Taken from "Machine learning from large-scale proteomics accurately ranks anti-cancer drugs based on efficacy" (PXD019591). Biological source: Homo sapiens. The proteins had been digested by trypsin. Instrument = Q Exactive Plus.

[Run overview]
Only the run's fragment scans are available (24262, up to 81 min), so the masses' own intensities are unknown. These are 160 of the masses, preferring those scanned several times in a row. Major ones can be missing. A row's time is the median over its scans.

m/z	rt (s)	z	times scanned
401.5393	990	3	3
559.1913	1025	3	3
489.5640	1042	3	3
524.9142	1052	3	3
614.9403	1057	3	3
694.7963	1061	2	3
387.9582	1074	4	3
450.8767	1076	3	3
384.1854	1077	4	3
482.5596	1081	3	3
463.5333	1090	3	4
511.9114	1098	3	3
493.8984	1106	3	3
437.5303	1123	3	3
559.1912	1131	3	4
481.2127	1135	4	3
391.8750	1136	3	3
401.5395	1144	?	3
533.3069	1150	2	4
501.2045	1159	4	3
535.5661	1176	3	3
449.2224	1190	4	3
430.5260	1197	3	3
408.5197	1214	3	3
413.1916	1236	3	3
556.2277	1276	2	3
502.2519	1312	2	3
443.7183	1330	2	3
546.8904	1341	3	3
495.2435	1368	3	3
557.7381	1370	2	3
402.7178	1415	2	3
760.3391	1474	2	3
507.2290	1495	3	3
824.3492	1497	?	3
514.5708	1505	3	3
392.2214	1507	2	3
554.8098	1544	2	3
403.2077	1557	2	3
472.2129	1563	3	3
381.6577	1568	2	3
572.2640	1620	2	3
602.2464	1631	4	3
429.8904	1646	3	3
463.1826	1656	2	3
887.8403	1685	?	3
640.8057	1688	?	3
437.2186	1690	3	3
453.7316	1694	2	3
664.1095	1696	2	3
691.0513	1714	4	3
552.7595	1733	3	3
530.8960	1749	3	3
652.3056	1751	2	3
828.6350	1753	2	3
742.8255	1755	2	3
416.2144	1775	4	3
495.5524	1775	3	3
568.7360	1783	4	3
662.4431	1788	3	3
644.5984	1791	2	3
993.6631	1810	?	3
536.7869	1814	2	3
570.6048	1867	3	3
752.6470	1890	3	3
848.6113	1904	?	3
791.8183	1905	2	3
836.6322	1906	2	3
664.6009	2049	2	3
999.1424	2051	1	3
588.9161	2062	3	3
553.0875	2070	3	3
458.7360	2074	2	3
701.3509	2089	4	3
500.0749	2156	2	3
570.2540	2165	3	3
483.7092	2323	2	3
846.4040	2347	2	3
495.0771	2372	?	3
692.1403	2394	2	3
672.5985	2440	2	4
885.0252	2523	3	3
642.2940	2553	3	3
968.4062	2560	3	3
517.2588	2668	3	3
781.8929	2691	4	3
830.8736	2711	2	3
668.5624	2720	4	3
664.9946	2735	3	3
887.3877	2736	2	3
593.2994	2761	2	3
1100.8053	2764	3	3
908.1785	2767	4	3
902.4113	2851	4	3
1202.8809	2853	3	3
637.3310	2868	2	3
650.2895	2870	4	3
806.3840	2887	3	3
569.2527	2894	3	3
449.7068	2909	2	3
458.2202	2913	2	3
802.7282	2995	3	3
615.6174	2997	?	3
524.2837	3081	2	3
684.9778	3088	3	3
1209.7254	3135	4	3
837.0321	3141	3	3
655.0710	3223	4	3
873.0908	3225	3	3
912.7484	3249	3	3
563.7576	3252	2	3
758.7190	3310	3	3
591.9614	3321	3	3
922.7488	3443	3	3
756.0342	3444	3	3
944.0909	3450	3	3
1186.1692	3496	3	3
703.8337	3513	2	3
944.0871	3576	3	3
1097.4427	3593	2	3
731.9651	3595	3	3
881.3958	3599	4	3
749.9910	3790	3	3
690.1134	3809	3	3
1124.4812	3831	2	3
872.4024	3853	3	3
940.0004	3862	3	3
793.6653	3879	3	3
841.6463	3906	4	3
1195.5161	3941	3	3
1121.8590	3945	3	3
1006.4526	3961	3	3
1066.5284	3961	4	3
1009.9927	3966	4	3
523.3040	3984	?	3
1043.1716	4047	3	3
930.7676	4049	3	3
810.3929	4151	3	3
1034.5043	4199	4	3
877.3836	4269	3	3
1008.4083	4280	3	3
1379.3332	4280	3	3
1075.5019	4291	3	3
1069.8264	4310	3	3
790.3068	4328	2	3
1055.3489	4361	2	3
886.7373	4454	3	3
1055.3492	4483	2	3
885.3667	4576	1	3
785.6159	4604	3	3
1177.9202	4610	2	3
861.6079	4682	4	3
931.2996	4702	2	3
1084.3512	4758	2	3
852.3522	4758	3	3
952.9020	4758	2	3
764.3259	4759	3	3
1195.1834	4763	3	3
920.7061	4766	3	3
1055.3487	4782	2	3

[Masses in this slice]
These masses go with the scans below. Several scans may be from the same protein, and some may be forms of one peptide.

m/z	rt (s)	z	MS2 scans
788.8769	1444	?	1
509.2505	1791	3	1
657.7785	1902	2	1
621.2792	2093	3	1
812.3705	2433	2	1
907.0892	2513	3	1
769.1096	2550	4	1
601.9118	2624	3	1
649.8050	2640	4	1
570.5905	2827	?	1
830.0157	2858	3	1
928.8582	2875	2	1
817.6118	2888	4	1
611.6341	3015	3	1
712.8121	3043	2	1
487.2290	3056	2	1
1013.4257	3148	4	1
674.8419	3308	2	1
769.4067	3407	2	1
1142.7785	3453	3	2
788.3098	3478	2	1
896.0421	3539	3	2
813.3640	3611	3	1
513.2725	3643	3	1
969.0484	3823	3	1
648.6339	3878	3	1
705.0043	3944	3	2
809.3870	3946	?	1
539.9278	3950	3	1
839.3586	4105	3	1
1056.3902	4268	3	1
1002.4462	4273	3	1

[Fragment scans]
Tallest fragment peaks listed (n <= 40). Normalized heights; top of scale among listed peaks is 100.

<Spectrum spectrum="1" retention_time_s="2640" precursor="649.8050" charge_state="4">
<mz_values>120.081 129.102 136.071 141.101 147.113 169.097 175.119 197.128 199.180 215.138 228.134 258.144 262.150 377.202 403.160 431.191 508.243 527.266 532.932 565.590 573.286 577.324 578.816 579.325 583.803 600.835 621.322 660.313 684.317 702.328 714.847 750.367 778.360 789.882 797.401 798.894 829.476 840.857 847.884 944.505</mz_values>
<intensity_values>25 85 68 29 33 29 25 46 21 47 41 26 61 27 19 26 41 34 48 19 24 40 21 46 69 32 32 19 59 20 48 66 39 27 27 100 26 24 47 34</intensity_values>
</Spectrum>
Ranked matches:
- ELSKEDLSPAFDHS[+79.9663]PNKIMTEK - 90%
From: Tyrosine-protein phosphatase non-receptor type 2 (PTPN2, P17706)
Identified fragments: imm F = 120.081, y1-18 = 129.102, internal-PA-28 = 141.101, y1 = 147.113, internal-PA = 169.097, a2 = 215.138, y2-18 = 258.144, y3 = 377.202, internal-PAFD = 431.191, y4 = 508.243, y14(3+) = 565.590, y10-98(2+) = 583.803, y5 = 621.322, b6-18 = 684.317, b6 = 702.328, y12-98(2+) = 714.847, y13-98(2+) = 750.367, b7-18 = 797.401, y14-98(2+) = 798.894, y14(2+) = 847.884

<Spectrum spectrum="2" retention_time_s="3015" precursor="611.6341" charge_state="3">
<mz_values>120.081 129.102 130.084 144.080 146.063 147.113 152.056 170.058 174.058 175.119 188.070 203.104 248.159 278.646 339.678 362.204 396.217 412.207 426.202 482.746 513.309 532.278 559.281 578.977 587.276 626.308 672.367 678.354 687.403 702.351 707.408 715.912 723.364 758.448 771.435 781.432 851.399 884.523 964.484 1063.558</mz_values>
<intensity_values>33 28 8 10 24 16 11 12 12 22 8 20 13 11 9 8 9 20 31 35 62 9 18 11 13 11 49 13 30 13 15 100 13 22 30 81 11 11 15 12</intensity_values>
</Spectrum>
Ranked matches:
- [+42.0106]-MMGHRPVLVLS[+79.9663]QNTK - 99%
From: T-complex protein 1 subunit gamma (CCT3, P49368)
Identified fragments: y1-18 = 129.102, y1-17 = 130.084, a1 = 146.063, y1 = 147.113, b1 = 174.058, y2 = 248.159, y3 = 362.204, b7(2+) = 426.202, b8(2+) = 482.746, b9(2+) = 532.278, y5-98 = 559.281, p-98(3+) = 578.977, y6-98 = 672.367, y12-98(2+) = 687.403, y13-98(2+) = 715.912, y7-98 = 771.435, y14-98(2+) = 781.432, b7 = 851.399, y8-98 = 884.523, b8 = 964.484, b9 = 1063.558

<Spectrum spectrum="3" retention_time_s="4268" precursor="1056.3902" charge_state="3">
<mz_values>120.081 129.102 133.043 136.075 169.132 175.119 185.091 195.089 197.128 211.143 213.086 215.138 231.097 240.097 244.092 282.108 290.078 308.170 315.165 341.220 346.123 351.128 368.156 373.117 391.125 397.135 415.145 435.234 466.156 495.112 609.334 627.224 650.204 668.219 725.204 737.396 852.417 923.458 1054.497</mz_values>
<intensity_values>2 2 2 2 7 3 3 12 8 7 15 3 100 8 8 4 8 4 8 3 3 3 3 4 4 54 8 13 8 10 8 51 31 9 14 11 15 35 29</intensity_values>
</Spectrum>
Ranked matches:
- GHLTSLQDAMC[+57.0215]ETMEQQLS[+79.9663]SDPDS[+79.9663]DPD - 55%
- GHLTSLQDAMC[+57.0215]ET[+79.9663]MEQQLSSDPDS[+79.9663]DPD - 20%
- GHLTSLQDAMC[+57.0215]ETMEQQLSS[+79.9663]DPDS[+79.9663]DPD - 15%
Positional isomers that this scan does not fully resolve.
From: Chaperone Ric-8A (RIC8A, Q9NPQ8)
Identified fragments for the first candidate: imm C(cam) = 133.043, b2 = 195.089, internal-LT-18 = 197.128, y2-18 = 213.086, internal-LT = 215.138, y2 = 231.097, internal-QD = 244.092, internal-C[+57.0215]E = 290.078, b3 = 308.170, y3 = 346.123, internal-C[+57.0215]ET-18 = 373.117, internal-C[+57.0215]ET = 391.125, y4-98 = 415.145, y4-18 = 495.112, b6 = 609.334, y6-98 = 627.224, y6 = 725.204, b7 = 737.396, b8 = 852.417, b9 = 923.458, b10 = 1054.497

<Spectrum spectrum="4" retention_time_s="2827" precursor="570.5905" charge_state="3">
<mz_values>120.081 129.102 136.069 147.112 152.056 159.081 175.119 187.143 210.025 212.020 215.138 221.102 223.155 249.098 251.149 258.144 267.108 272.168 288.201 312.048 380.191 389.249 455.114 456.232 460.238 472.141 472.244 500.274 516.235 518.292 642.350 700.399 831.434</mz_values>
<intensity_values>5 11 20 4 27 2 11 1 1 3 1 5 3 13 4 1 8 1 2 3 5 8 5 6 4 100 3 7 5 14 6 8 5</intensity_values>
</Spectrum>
Ranked matches:
- EHISAENMS[+79.9663]LETLR - 98%
From: DNA repair protein XRCC4 (XRCC4, Q13426)
Identified fragments: y1 = 175.119, b2-18 = 249.098, b2 = 267.108, y2 = 288.201, b3 = 380.191, y3 = 389.249, y4 = 518.292, y6-98 = 700.399, y7-98 = 831.434

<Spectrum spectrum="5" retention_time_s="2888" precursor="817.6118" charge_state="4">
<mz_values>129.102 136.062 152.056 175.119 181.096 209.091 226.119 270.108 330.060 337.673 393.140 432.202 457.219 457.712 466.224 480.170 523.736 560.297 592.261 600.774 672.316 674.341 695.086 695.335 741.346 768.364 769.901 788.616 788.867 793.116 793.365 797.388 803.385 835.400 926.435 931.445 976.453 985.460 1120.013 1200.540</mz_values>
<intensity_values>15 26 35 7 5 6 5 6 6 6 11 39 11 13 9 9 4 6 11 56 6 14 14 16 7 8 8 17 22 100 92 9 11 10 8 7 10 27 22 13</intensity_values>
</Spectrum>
Ranked matches:
- [-17.0265]-QPS[+79.9663]DSSVDKFVLRDEATEPGDQENKPC[+57.0215]R - 50%
- [-17.0265]-QPSDS[+79.9663]SVDKFVLRDEATEPGDQENKPC[+57.0215]R - 25%
- [-17.0265]-QPSDSS[+79.9663]VDKFVLRDEATEPGDQENKPC[+57.0215]R - 10%
Positional isomers that this scan does not fully resolve.
From: Huntingtin (HTT, P42858)
Identified fragments for the first candidate: y1 = 175.119, a2 = 181.096, b2 = 209.091, internal-PGD = 270.108, y5(2+) = 337.673, b4-98 = 393.140, y3 = 432.202, y7-18(2+) = 457.219, y7-17(2+) = 457.712, y7(2+) = 466.224, b5-98 = 480.170, y8(2+) = 523.736, y4 = 560.297, y10-17(2+) = 592.261, y10(2+) = 600.774, y17(3+) = 672.316, y5 = 674.341, p-98(4+) = 793.116, p-98(4+) iso1 = 793.365, y6 = 803.385, y21(3+) = 835.400, y24(3+) = 926.435, y7 = 931.445, b18-98(2+) = 985.460, b21-98(2+) = 1120.013, y10 = 1200.540

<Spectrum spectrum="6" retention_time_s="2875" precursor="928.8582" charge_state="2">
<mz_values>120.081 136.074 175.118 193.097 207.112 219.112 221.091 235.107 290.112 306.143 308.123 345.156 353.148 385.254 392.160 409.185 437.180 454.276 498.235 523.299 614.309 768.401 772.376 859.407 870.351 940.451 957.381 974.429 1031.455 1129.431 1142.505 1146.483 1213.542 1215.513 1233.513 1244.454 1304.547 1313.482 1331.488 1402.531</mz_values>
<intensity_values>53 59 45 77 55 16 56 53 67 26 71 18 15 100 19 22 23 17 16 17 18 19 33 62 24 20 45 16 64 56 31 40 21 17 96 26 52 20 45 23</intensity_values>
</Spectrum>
Ranked matches: no reliable match

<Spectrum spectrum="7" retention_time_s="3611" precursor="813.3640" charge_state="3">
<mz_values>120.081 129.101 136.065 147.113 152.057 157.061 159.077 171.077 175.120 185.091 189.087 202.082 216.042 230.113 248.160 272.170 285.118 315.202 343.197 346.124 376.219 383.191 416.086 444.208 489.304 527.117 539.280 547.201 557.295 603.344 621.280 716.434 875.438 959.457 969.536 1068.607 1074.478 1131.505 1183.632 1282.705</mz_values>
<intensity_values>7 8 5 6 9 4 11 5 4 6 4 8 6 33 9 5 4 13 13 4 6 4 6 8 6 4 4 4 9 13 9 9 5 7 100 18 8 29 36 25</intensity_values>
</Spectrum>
Ranked matches:
- NSTEDIMSLSTQGDY[+79.9663]INLQTK - 99%
From: Ras-related protein Rab-7L1 (RAB29, O14966)
Identified fragments: y1-18 = 129.101, y1 = 147.113, b2 = 202.082, imm Y(ph) = 216.042, y2 = 248.160, b3-18 = 285.118, internal-LQT = 343.197, internal-TED = 346.124, y3 = 376.219, internal-GDY[+79.9663] = 416.086, y4 = 489.304, b5 = 547.201, y5 = 603.344, y10-18(2+) = 621.280, y6 = 716.434, y7 = 959.457, y8 = 1074.478, y9 = 1131.505

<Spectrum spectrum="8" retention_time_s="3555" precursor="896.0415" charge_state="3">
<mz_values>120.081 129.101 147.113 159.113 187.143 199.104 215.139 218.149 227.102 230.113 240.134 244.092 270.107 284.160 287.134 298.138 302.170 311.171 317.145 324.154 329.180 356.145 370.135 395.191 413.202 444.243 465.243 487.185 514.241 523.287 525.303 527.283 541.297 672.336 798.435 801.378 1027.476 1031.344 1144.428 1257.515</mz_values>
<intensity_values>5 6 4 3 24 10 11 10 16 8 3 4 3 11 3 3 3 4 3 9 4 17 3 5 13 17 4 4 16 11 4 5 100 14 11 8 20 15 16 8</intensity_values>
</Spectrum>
Ranked matches:
- TLSVAAAFNEDEDS[+79.9663]EPEEMPPEAK - 80%
- TLS[+79.9663]VAAAFNEDEDSEPEEMPPEAK - 10%
Positional isomers that this scan does not fully resolve.
From: PEST proteolytic signal-containing nuclear protein (PCNP, Q8WW12)
Identified fragments for the first candidate: imm F = 120.081, y1-18 = 129.101, y1 = 147.113, a2 = 187.143, b2 = 215.139, y2 = 218.149, internal-EP = 227.102, internal-NE = 244.092, b3-18 = 284.160, internal-PEA = 298.138, b3 = 302.170, internal-PPE = 324.154, y3-18 = 329.180, internal-EPE = 356.145, internal-PPEA = 395.191, y4 = 444.243, internal-PEEM = 487.185, y9(2+) = 514.241, y5-18 = 523.287, b6-18 = 525.303, y5 = 541.297, y6 = 672.336, y7 = 801.378, y9 = 1027.476

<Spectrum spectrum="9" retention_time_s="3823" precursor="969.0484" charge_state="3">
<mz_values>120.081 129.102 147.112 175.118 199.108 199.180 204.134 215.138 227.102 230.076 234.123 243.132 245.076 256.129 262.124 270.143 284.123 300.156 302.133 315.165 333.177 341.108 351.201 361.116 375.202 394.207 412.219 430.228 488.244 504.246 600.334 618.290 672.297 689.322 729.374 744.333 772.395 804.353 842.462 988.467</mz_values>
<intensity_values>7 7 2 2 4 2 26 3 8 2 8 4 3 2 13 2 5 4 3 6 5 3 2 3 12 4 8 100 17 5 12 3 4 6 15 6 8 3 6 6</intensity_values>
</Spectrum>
Ranked matches:
- NFLENADDS[+79.9663]DEDEENDMIEGIPEGK - 99%
From: Striatin-3 (STRN3, Q13033)
Identified fragments: imm F = 120.081, y1-18 = 129.102, y1 = 147.112, internal-PE-28 = 199.108, y2 = 204.134, internal-LE-28 = 215.138, internal-PE = 227.102, internal-ND = 230.076, a2 = 234.123, internal-LE = 243.132, internal-DE = 245.076, internal-PEG = 284.123, internal-IEG = 300.156, y3-18 = 315.165, y3 = 333.177, internal-NDM = 361.116, b3 = 375.202, y4-18 = 412.219, y4 = 430.228, b4 = 504.246, y6 = 600.334, b5 = 618.290, b6-17 = 672.297, b6 = 689.322, y7 = 729.374, b7 = 804.353, y8 = 842.462

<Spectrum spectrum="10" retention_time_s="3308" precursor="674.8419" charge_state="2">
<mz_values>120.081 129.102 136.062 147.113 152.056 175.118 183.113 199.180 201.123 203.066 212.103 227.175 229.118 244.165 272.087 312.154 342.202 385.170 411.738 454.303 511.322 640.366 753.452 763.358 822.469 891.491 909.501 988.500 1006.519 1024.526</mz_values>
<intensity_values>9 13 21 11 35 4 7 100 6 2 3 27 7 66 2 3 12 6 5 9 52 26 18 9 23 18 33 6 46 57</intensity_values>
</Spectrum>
Ranked matches:
- LLDSS[+79.9663]LEGPLPK - 85%
- LLDS[+79.9663]SLEGPLPK - 10%
Positional isomers that this scan does not fully resolve.
From: Symplekin (SYMPK, Q92797)
Identified fragments for the first candidate: y1-18 = 129.102, y1 = 147.113, a2 = 199.180, internal-LD-28 = 201.123, internal-DS = 203.066, b2 = 227.175, internal-LD = 229.118, y2 = 244.165, b3 = 342.202, y8-98(2+) = 411.738, y4 = 454.303, y5 = 511.322, y6 = 640.366, y7 = 753.452, y8-98 = 822.469, y9-98 = 909.501, y10-98 = 1024.526

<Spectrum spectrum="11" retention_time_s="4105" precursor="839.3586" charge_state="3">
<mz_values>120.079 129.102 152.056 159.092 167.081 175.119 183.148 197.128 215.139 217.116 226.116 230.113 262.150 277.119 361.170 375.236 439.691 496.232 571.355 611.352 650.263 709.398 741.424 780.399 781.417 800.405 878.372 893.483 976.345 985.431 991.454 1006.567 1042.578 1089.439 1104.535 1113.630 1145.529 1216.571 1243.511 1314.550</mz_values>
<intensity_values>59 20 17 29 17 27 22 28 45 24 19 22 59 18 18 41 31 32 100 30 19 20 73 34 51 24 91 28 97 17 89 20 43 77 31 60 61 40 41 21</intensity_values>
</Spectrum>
Ranked matches:
- SRS[+79.9663]GS[+79.9663]IVELIAGGGSSC[+57.0215]S[+79.9663]PVLSR - 45%
- S[+79.9663]RSGS[+79.9663]IVELIAGGGSSC[+57.0215]S[+79.9663]PVLSR - 25%
- S[+79.9663]RS[+79.9663]GSIVELIAGGGSSC[+57.0215]S[+79.9663]PVLSR - 15%
Positional isomers that this scan does not fully resolve.
From: Huntingtin (HTT, P42858)
Identified fragments for the first candidate: y1 = 175.119, internal-PV = 197.128, y2 = 262.150, y6-17(2+) = 361.170, y3 = 375.236, b8-98(2+) = 439.691, b9-98(2+) = 496.232, y5 = 571.355, b6-98 = 650.263, y7-98 = 800.405, b8-98 = 878.372, b8 = 976.345, b9-98 = 991.454, b9 = 1089.439, b10-98 = 1104.535, y12-98 = 1145.529, y13-98 = 1216.571, y12 = 1243.511, y13 = 1314.550

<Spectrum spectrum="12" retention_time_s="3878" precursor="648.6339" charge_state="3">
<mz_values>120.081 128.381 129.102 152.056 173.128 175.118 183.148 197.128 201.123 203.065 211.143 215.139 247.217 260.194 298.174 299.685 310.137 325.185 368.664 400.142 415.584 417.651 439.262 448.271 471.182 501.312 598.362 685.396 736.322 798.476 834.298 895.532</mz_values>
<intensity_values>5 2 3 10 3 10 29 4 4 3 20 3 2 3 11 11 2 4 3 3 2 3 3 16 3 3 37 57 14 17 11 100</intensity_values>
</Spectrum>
Ranked matches:
- SDS[+79.9663]QASLT[+79.9663]VPLSPQVVR - 40%
- SDS[+79.9663]QAS[+79.9663]LTVPLSPQVVR - 35%
- SDSQAS[+79.9663]LT[+79.9663]VPLSPQVVR - 15%
Positional isomers that this scan does not fully resolve.
From: Guanine nucleotide exchange protein SMCR8 (SMCR8, Q8TEV9)
Identified fragments for the first candidate: internal-SL-28 = 173.128, y1 = 175.118, internal-PL-28 = 183.148, internal-VP = 197.128, internal-SL = 201.123, b2 = 203.065, internal-PL = 211.143, internal-PLS = 298.174, y5(2+) = 299.685, internal-PQV = 325.185, b4-98 = 400.142, y8-18(2+) = 439.262, y8(2+) = 448.271, b5-98 = 471.182, y4 = 501.312, y5 = 598.362, y6 = 685.396, y7 = 798.476, y8 = 895.532

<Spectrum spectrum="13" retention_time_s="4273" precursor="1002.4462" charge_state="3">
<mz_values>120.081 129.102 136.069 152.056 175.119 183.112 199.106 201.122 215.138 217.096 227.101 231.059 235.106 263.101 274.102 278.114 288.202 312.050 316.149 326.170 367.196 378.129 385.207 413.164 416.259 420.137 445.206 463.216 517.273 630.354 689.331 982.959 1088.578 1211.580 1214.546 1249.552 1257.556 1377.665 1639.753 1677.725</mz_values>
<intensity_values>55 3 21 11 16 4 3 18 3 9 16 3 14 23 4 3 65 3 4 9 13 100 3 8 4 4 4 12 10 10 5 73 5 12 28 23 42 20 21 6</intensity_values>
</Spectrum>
Ranked matches:
- FDDLSGEYNPEVFDKTY[+79.9663]QFLNDIR - 90%
From: Ribosomal RNA processing protein 36 homolog (RRP36, Q96EU6)
Identified fragments: imm F = 120.081, y1 = 175.119, internal-LS-18 = 183.112, internal-PE-28 = 199.106, internal-LS = 201.122, internal-PE = 227.101, internal-DD = 231.059, a2 = 235.106, b2 = 263.101, internal-SGE = 274.102, internal-YN = 278.114, y2 = 288.202, internal-DLS = 316.149, internal-PEV = 326.170, b3 = 378.129, y4 = 517.273, y5 = 630.354, y10(2+) = 689.331, y15(2+) = 982.959, y19(2+) = 1214.546, y9 = 1249.552, y10 = 1377.665, y12 = 1639.753

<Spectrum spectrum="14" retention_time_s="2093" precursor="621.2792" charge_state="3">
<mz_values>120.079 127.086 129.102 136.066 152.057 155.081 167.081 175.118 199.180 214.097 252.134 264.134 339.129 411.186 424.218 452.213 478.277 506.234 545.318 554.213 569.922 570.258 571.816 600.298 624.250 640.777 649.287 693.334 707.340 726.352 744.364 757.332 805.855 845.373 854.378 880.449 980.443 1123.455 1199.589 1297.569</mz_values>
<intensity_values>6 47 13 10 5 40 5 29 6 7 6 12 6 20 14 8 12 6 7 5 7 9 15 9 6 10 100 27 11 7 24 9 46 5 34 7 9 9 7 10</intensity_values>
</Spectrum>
Ranked matches:
- GPPPTDPY[+79.9663]GRPPPYDR - 90%
From: Cleavage and polyadenylation specificity factor subunit 6 (CPSF6, Q16630)
Identified fragments: a2 = 127.086, b2 = 155.081, y1 = 175.118, b3 = 252.134, internal-PPTD = 411.186, internal-PY[+79.9663]GR = 554.213, y14(3+) = 569.922, internal-PPPYD = 570.258, y10-17(2+) = 640.777, y10(2+) = 649.287, y6-18 = 726.352, y6 = 744.364, y12(2+) = 757.332, y13(2+) = 805.855, y14-18(2+) = 845.373, y14(2+) = 854.378, y10 = 1297.569

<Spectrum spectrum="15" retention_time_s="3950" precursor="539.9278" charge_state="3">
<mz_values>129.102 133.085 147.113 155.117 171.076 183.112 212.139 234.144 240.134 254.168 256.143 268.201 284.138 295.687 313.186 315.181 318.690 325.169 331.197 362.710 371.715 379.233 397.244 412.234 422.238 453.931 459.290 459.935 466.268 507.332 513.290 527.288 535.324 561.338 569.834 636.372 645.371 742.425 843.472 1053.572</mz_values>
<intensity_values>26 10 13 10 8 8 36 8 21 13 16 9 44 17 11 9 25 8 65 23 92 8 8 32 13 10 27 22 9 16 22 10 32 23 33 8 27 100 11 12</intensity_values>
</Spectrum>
Ranked matches:
- TS[+79.9663]IIS[+79.9663]LTPWKPSK - 55%
- T[+79.9663]SIIS[+79.9663]LTPWKPSK - 40%
Positional isomers that this scan does not fully resolve.
From: Protein EVI2B (EVI2B, P34910)
Identified fragments for the first candidate: y1-18 = 129.102, y1 = 147.113, b2-98 = 171.076, y2 = 234.144, internal-PW-28 = 256.143, internal-PW = 284.138, y3-18 = 313.186, internal-WK = 315.181, y3 = 331.197, y6-18(2+) = 362.710, y6(2+) = 371.715, b4-98 = 397.244, internal-PWK = 412.234, y7(2+) = 422.238, y4 = 459.290, y9-98(2+) = 513.290, y10-98(2+) = 569.834, y5 = 645.371, y6 = 742.425, y7 = 843.472

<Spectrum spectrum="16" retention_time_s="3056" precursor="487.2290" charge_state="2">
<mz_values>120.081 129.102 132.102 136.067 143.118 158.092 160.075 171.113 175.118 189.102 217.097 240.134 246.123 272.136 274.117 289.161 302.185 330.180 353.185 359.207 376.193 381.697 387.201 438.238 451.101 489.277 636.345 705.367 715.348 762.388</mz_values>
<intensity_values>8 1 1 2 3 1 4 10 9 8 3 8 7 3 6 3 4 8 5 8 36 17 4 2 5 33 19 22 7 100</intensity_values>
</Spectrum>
Ranked matches:
- IGS[+79.9663]FLSNR - 99%
From: Centrosomal protein 43 (CEP43, O95684)
Identified fragments: imm F = 120.081, a2 = 143.118, y1-17 = 158.092, b2 = 171.113, y1 = 175.118, b3-98 = 240.134, y2-17 = 272.136, y2 = 289.161, y6-98(2+) = 353.185, y3 = 376.193, y7-98(2+) = 381.697, b4-98 = 387.201, p-98(2+) = 438.238, y4 = 489.277, y5 = 636.345, y6-98 = 705.367, y7-98 = 762.388

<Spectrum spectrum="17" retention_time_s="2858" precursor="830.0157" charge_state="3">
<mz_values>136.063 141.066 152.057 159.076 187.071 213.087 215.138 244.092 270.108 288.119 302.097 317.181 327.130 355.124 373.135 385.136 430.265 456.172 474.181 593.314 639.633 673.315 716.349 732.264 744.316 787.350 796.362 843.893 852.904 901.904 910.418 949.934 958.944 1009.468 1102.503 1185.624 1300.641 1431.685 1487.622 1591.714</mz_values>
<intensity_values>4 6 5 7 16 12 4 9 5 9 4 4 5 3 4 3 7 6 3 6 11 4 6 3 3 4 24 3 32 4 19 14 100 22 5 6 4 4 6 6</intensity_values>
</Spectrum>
Ranked matches:
- ADGETPDIC[+57.0215]MDNIRENEIS[+79.9663]TK - 65%
- ADGETPDIC[+57.0215]MDNIRENEIST[+79.9663]K - 35%
Positional isomers that this scan does not fully resolve.
From: Protein EVI2B (EVI2B, P34910)
Identified fragments for the first candidate: a2 = 159.076, b2 = 187.071, internal-PD = 213.087, b3 = 244.092, internal-GET-18 = 270.108, internal-GET = 288.119, internal-DGE = 302.097, y3-98 = 317.181, b4-18 = 355.124, b4 = 373.135, y4-98 = 430.265, b5-18 = 456.172, b5 = 474.181, y10-98(2+) = 593.314, y12-98(2+) = 716.349, internal-PDIC[+57.0215]MD = 732.264, y13-98(2+) = 796.362, y14-98(2+) = 852.904, y15-98(2+) = 910.418, y16-98(2+) = 958.944, y17-98(2+) = 1009.468, y19-98(2+) = 1102.503, y10-98 = 1185.624, y11-98 = 1300.641, y12-98 = 1431.685, y13-98 = 1591.714

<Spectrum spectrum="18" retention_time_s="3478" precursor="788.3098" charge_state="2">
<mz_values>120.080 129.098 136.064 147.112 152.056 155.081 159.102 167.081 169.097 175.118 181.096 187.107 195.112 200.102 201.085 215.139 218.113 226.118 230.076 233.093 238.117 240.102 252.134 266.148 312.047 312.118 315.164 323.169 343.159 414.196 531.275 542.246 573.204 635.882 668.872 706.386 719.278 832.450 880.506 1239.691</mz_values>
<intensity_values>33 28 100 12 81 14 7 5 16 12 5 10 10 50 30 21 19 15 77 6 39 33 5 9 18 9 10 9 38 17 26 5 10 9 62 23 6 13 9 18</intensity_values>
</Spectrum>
Ranked matches: no reliable match

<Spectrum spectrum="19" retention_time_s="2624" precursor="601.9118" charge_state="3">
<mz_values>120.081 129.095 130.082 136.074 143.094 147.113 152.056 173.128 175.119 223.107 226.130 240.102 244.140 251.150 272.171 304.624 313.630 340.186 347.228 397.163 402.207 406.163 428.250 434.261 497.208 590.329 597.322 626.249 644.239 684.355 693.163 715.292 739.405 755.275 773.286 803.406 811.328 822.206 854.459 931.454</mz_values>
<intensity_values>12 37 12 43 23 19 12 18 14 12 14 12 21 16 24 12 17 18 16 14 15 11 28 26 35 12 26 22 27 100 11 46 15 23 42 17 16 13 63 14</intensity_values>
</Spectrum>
Ranked matches:
- RSS[+79.9663]S[+79.9663]DEQGLSYSSLK - 40%
- RS[+79.9663]S[+79.9663]SDEQGLSYSSLK - 35%
- RS[+79.9663]SS[+79.9663]DEQGLSYSSLK - 25%
Positional isomers that this scan does not fully resolve.
From: Interleukin-1 receptor accessory protein (IL1RAP, Q9NPH3)
Identified fragments for the first candidate: imm Y = 136.074, y1 = 147.113, b2-18 = 226.130, b2 = 244.140, y3 = 347.228, y4 = 434.261, y5 = 597.322, y6 = 684.355, b5 = 693.163, b6 = 822.206, y8 = 854.459

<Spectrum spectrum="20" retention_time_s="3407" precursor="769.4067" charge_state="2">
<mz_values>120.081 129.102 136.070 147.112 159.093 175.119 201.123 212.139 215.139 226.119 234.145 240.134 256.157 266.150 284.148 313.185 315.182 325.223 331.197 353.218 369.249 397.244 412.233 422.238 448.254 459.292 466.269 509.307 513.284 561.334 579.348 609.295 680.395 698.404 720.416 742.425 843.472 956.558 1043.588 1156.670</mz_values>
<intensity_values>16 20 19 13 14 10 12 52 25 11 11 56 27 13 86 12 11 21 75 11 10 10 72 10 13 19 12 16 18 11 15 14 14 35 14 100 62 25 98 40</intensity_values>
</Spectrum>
Ranked matches:
- T[+79.9663]SIISLTPWKPSK - 65%
- TS[+79.9663]IISLTPWKPSK - 35%
Positional isomers that this scan does not fully resolve.
From: Protein EVI2B (EVI2B, P34910)
Identified fragments for the first candidate: y1-18 = 129.102, y1 = 147.112, imm W = 159.093, internal-SI = 201.123, internal-LT = 215.139, y2 = 234.145, y3-18 = 313.185, internal-WK = 315.182, y3 = 331.197, b4-98 = 397.244, internal-PWK = 412.233, y7(2+) = 422.238, y4 = 459.292, internal-TPWK = 513.284, b7-98 = 698.404, p-98(2+) = 720.416, y6 = 742.425, y7 = 843.472, y8 = 956.558, y9 = 1043.588, y10 = 1156.670

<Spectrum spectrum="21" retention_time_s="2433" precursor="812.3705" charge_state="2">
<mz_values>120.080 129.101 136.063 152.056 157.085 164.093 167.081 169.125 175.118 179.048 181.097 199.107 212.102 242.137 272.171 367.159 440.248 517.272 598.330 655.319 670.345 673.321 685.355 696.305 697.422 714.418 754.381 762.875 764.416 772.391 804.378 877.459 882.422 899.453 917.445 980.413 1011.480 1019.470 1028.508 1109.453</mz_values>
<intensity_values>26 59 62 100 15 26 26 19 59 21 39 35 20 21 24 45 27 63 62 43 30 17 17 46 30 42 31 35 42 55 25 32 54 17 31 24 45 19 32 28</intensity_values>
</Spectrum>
Ranked matches:
- DAPTIQQSSPGS[+79.9663]SLR - 50%
- DAPTIQQSSPGSS[+79.9663]LR - 40%
Positional isomers that this scan does not fully resolve.
From: Sialidase-3 (NEU3, Q9UQ49)
Identified fragments for the first candidate: y1 = 175.118, b4-18 = 367.159, internal-PTIQ = 440.248, y6-98 = 598.330, y13-98(2+) = 670.345, y7-98 = 685.355, y6 = 696.305, b7 = 754.381, y8-98 = 772.391, y9-18 = 980.413, y10-98 = 1028.508, y10-17 = 1109.453

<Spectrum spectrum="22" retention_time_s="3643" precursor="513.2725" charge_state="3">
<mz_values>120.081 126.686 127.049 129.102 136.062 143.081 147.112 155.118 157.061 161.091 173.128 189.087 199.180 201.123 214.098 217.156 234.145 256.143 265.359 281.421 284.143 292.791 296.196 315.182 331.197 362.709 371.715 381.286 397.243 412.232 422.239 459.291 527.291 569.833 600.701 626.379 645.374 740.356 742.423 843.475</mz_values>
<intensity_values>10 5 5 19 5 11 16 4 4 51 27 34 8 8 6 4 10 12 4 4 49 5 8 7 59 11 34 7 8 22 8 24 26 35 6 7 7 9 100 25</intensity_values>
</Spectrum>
Ranked matches:
- TSIIS[+79.9663]LTPWKPSK - 99%
From: Protein EVI2B (EVI2B, P34910)
Identified fragments: y1-18 = 129.102, y1 = 147.112, a2 = 161.091, internal-SI-28 = 173.128, b2 = 189.087, internal-SI = 201.123, y2 = 234.145, internal-WK = 315.182, y3 = 331.197, y6-18(2+) = 362.709, y6(2+) = 371.715, b4-18 = 397.243, internal-PWK = 412.232, y7(2+) = 422.239, y4 = 459.291, y10-98(2+) = 569.833, y11-98(2+) = 626.379, y5 = 645.374, y6 = 742.423, y7 = 843.475

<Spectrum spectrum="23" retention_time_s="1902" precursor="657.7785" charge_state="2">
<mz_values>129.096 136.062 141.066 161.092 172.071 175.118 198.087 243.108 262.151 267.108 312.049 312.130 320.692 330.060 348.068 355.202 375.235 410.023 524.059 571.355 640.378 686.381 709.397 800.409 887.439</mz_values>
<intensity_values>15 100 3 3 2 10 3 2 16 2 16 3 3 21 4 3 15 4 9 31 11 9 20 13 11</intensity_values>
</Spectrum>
Ranked matches:
- AGGGSSC[+57.0215]S[+79.9663]PVLSR - 99%
From: Huntingtin (HTT, P42858)
Identified fragments: internal-GGG = 172.071, y1 = 175.118, b4 = 243.108, y2 = 262.151, b5-18 = 312.130, y6-98(2+) = 320.692, y3 = 375.235, y5 = 571.355, y6-98 = 640.378, y7-98 = 800.409, y8-98 = 887.439

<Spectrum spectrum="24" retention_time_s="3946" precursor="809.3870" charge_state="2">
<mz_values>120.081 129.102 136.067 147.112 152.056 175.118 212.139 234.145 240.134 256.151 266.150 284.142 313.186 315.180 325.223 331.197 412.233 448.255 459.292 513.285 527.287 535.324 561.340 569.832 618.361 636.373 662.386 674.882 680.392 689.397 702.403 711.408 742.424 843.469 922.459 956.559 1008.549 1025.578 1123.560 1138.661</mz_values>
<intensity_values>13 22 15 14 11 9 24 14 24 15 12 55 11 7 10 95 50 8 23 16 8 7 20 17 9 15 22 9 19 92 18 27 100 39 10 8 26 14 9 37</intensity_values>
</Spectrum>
Compared with scan 22, the neutral mass is about 79.96 Da heavier. Shared peaks include that scan's y1, y2, y3, y4, y6 and y7.
Ranked matches:
- T[+79.9663]SIIS[+79.9663]LTPWKPSK - 55%
- TS[+79.9663]IIS[+79.9663]LTPWKPSK - 45%
Positional isomers that this scan does not fully resolve.
From: Protein EVI2B (EVI2B, P34910)
Identified fragments for the first candidate: y1-18 = 129.102, y1 = 147.112, y2 = 234.145, internal-PW = 284.142, y3-18 = 313.186, internal-WK = 315.180, y3 = 331.197, internal-PWK = 412.233, y4 = 459.292, y9-98(2+) = 513.285, y10-98(2+) = 569.832, y6 = 742.424, y7 = 843.469, y8 = 956.559, y9-98 = 1025.578, y9 = 1123.560, y10-98 = 1138.661

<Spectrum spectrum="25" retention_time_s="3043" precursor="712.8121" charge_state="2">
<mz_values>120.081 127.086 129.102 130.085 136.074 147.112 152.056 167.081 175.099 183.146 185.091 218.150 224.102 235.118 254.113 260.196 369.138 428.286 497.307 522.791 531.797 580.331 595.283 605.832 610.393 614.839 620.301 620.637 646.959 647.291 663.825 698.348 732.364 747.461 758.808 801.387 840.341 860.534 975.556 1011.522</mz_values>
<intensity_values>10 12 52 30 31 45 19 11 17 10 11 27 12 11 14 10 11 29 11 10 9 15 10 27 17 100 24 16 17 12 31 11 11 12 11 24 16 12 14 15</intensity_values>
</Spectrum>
Ranked matches:
- S[+79.9663]PSDLHIS[+79.9663]PLAK - 95%
From: Protein Wiz (WIZ, O95785)
Identified fragments: y1-18 = 129.102, y1-17 = 130.085, y1 = 147.112, b2-98 = 167.081, internal-PS = 185.091, y2 = 218.150, b3-98 = 254.113, b4-98 = 369.138, y4 = 428.286, y5-98 = 497.307, y10-98(2+) = 531.797, y11-98(2+) = 580.331, y5 = 595.283, y6-98 = 610.393, y11-18(2+) = 620.301, p-98(2+) = 663.825, b7-98 = 732.364, y7-98 = 747.461, y8-98 = 860.534, y9-98 = 975.556

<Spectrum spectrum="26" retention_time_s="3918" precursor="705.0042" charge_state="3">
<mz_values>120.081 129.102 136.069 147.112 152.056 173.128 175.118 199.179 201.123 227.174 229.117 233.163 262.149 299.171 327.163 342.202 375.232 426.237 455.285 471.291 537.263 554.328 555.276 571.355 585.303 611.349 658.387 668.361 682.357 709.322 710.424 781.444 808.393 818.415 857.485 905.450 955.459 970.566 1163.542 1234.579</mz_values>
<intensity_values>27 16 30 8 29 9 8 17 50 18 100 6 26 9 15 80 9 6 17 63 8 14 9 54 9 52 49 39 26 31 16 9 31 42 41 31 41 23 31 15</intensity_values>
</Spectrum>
Compared with scan 23, the neutral mass is about 798.45 Da heavier. Shared peaks include that scan's y1, y2, y3 and y5.
Ranked matches:
- S[+79.9663]GSIVELIAGGGSSC[+57.0215]SPVLSR - 55%
- SGS[+79.9663]IVELIAGGGSSC[+57.0215]SPVLSR - 45%
Positional isomers that this scan does not fully resolve.
From: Huntingtin (HTT, P42858)
Identified fragments for the first candidate: y1 = 175.118, y2 = 262.149, internal-IAGG = 299.171, b4-98 = 327.163, internal-IVE = 342.202, y3 = 375.232, b5-98 = 426.237, internal-IVEL = 455.285, y5-17 = 554.328, b6-98 = 555.276, y5 = 571.355, y6 = 658.387, b7-98 = 668.361, b8-98 = 781.444, y7 = 818.415, y8 = 905.450, y12 = 1163.542, y13 = 1234.579

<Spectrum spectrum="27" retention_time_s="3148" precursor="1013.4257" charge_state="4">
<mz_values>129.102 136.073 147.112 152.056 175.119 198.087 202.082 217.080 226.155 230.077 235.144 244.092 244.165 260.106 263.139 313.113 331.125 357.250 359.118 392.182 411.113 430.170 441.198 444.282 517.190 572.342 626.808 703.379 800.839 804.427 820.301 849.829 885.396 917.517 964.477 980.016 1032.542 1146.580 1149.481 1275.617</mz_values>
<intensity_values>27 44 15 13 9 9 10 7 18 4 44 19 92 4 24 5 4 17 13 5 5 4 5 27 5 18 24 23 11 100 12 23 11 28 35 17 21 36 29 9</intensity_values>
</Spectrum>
Ranked matches:
- YVES[+79.9663]DDEKPLDDETVNEDASNENSENDITMQSLPK - 60%
- YVESDDEKPLDDETVNEDAS[+79.9663]NENSENDITMQSLPK - 15%
- YVESDDEKPLDDET[+79.9663]VNEDASNENSENDITMQSLPK - 10%
Positional isomers that this scan does not fully resolve.
From: Transcriptional regulator ATRX (ATRX, P46100)
Identified fragments for the first candidate: y1-18 = 129.102, imm Y = 136.073, y1 = 147.112, internal-SN = 202.082, internal-SE = 217.080, y2-18 = 226.155, internal-ND = 230.077, a2 = 235.144, internal-NE = 244.092, y2 = 244.165, internal-MQ = 260.106, b2 = 263.139, internal-SNE-18 = 313.113, internal-SNE = 331.125, y3 = 357.250, internal-NED = 359.118, b3 = 392.182, internal-PLDD = 441.198, y4 = 444.282, y5 = 572.342, y6 = 703.379, y7 = 804.427, b7-98 = 820.301, b14-18(2+) = 849.829, y8 = 917.517, y9 = 1032.542, y10 = 1146.580, y11 = 1275.617

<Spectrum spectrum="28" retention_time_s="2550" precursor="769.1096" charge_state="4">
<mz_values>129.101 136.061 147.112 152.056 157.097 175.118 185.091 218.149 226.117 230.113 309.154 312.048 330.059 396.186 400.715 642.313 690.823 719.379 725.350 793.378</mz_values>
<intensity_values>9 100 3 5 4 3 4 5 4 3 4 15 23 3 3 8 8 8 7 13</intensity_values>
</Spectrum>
Ranked matches:
- SPQTLAPVGEDAMKTPS[+79.9663]PAAEDAREPEAK - 55%
From: Symplekin (SYMPK, Q92797), if the peptide is right
Identified fragments: y1-18 = 129.101, y1 = 147.112, a2 = 157.097, b2 = 185.091, y2 = 218.149, b4-18 = 396.186, y7(2+) = 400.715, y12(2+) = 642.313, y14-98(2+) = 725.350

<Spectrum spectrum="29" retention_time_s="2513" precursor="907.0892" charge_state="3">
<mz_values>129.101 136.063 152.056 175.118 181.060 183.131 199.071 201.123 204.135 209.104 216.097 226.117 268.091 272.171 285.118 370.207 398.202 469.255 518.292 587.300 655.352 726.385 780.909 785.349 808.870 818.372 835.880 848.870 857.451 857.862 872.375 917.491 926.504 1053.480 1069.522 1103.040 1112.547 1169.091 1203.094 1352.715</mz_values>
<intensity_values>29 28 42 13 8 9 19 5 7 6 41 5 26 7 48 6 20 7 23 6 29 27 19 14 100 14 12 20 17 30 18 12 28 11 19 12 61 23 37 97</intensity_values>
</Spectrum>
Ranked matches:
- SQS[+79.9663]LSSTDSSVHAPSEITVAHGSGLGK - 80%
From: Phosphatidylinositide phosphatase SAC2 (INPP5F, Q9Y2H2), if the peptide is right
Identified fragments: y1-18 = 129.101, b2-17 = 199.071, internal-LS = 201.123, y2 = 204.135, internal-HA = 209.104, b2 = 216.097, b3-98 = 285.118, b4-98 = 398.202, y6 = 518.292, y7 = 655.352, y8 = 726.385, y16(2+) = 780.909, y19(2+) = 917.491, y10 = 926.504, y23(2+) = 1112.547, y24(2+) = 1169.091, y14 = 1352.715

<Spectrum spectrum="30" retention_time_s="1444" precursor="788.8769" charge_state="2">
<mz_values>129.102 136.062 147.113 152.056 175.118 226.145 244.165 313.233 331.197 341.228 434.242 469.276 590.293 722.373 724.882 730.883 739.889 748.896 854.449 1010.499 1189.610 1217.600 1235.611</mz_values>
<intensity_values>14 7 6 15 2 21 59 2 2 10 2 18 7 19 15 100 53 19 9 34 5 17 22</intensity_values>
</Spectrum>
Ranked matches:
- RALPNNTSSS[+79.9663]PQPK - 75%
- RALPNNTSS[+79.9663]SPQPK - 15%
Positional isomers that this scan does not fully resolve.
From: Cellular tumor antigen p53 (TP53, P04637)
Identified fragments for the first candidate: y1-18 = 129.102, y1 = 147.113, y2 = 244.165, a3 = 313.233, b3 = 341.228, y4 = 469.276, p-98(2+) = 739.889, b8 = 854.449, b10-98 = 1010.499, b12-98 = 1235.611

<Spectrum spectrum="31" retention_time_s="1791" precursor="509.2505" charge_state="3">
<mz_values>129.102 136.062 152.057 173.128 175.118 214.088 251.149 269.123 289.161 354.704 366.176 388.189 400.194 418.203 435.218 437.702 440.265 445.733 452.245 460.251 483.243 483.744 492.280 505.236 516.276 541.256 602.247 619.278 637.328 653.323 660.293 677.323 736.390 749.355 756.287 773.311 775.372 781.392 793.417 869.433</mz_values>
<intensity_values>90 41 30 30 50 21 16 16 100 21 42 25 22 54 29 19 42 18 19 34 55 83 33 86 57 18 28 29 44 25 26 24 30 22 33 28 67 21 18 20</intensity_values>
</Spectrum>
Ranked matches:
- LDHLTGVGNNSEGGR - 99%
From: Transcriptional regulator ATRX (ATRX, P46100)
Identified fragments: y1 = 175.118, y3 = 289.161, b3 = 366.176, y4-18 = 400.194, y4 = 418.203, y5 = 505.236, y6-17 = 602.247, y6 = 619.278, b6 = 637.328, b7 = 736.390, y8-17 = 773.311, b8 = 793.417

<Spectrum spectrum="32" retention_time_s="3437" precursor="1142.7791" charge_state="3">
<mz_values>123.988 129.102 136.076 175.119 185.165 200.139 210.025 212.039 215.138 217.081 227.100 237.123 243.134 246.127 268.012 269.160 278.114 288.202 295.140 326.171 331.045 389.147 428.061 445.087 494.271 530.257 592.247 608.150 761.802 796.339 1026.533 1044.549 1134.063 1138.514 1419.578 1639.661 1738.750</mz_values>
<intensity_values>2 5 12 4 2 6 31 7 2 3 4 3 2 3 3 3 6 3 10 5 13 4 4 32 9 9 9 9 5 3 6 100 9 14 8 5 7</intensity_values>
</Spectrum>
Ranked matches: unknown

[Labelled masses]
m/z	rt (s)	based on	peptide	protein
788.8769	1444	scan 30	RALPNNTSSS[+79.9663]PQPK (site uncertain)	TP53
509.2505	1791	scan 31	LDHLTGVGNNSEGGR	ATRX
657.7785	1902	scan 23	AGGGSSC[+57.0215]S[+79.9663]PVLSR	HTT
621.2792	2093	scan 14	GPPPTDPY[+79.9663]GRPPPYDR	CPSF6
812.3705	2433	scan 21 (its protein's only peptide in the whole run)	DAPTIQQSSPGS[+79.9663]SLR (site uncertain)	NEU3 (rests on one peptide)
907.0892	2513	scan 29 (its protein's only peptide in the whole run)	SQS[+79.9663]LSSTDSSVHAPSEITVAHGSGLGK (uncertain)	INPP5F, if the peptide is right (rests on one peptide)
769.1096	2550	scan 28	SPQTLAPVGEDAMKTPS[+79.9663]PAAEDAREPEAK (uncertain)	SYMPK, if the peptide is right
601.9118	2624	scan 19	RSS[+79.9663]S[+79.9663]DEQGLSYSSLK (site uncertain)	IL1RAP
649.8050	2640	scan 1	ELSKEDLSPAFDHS[+79.9663]PNKIMTEK	PTPN2
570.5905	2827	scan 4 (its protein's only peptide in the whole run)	EHISAENMS[+79.9663]LETLR	XRCC4 (rests on one peptide)
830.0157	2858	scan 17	ADGETPDIC[+57.0215]MDNIRENEIS[+79.9663]TK (site uncertain)	EVI2B
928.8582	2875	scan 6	unlabelled	-
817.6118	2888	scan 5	[-17.0265]-QPS[+79.9663]DSSVDKFVLRDEATEPGDQENKPC[+57.0215]R (site uncertain)	HTT
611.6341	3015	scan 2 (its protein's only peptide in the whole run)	[+42.0106]-MMGHRPVLVLS[+79.9663]QNTK	CCT3 (rests on one peptide)
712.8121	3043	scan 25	S[+79.9663]PSDLHIS[+79.9663]PLAK	WIZ
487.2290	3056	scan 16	IGS[+79.9663]FLSNR	CEP43
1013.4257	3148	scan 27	YVES[+79.9663]DDEKPLDDETVNEDASNENSENDITMQSLPK (site uncertain)	ATRX
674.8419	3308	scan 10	LLDSS[+79.9663]LEGPLPK (site uncertain)	SYMPK
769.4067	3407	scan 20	T[+79.9663]SIISLTPWKPSK (site uncertain)	EVI2B
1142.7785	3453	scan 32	unlabelled	-
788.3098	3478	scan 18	unlabelled	-
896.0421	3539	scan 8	TLSVAAAFNEDEDS[+79.9663]EPEEMPPEAK (site uncertain)	PCNP
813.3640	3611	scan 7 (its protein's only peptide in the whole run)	NSTEDIMSLSTQGDY[+79.9663]INLQTK	RAB29 (rests on one peptide)
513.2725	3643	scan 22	TSIIS[+79.9663]LTPWKPSK	EVI2B
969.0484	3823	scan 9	NFLENADDS[+79.9663]DEDEENDMIEGIPEGK	STRN3
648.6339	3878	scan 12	SDS[+79.9663]QASLT[+79.9663]VPLSPQVVR (site uncertain)	SMCR8
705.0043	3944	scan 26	S[+79.9663]GSIVELIAGGGSSC[+57.0215]SPVLSR (site uncertain)	HTT
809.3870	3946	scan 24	T[+79.9663]SIIS[+79.9663]LTPWKPSK (site uncertain)	EVI2B
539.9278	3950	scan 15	TS[+79.9663]IIS[+79.9663]LTPWKPSK (site uncertain)	EVI2B
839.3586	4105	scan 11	SRS[+79.9663]GS[+79.9663]IVELIAGGGSSC[+57.0215]S[+79.9663]PVLSR (site uncertain)	HTT
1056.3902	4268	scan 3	GHLTSLQDAMC[+57.0215]ETMEQQLS[+79.9663]SDPDS[+79.9663]DPD (site uncertain)	RIC8A
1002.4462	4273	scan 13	FDDLSGEYNPEVFDKTY[+79.9663]QFLNDIR	RRP36

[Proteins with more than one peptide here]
- Scans 5, 11, 23 and 26: 4 peptides of Huntingtin (HTT, P42858). These scans cover residues 415-437 and 638-665 of its 3142 residues.
- Scans 15, 17, 20, 22 and 24: 2 peptides of Protein EVI2B (EVI2B, P34910). These scans cover residues 245-265 and 267-279 of its 448 residues.
- Scans 27 and 31: 2 peptides of Transcriptional regulator ATRX (ATRX, P46100). These scans cover residues 89-123 and 1851-1865 of its 2492 residues.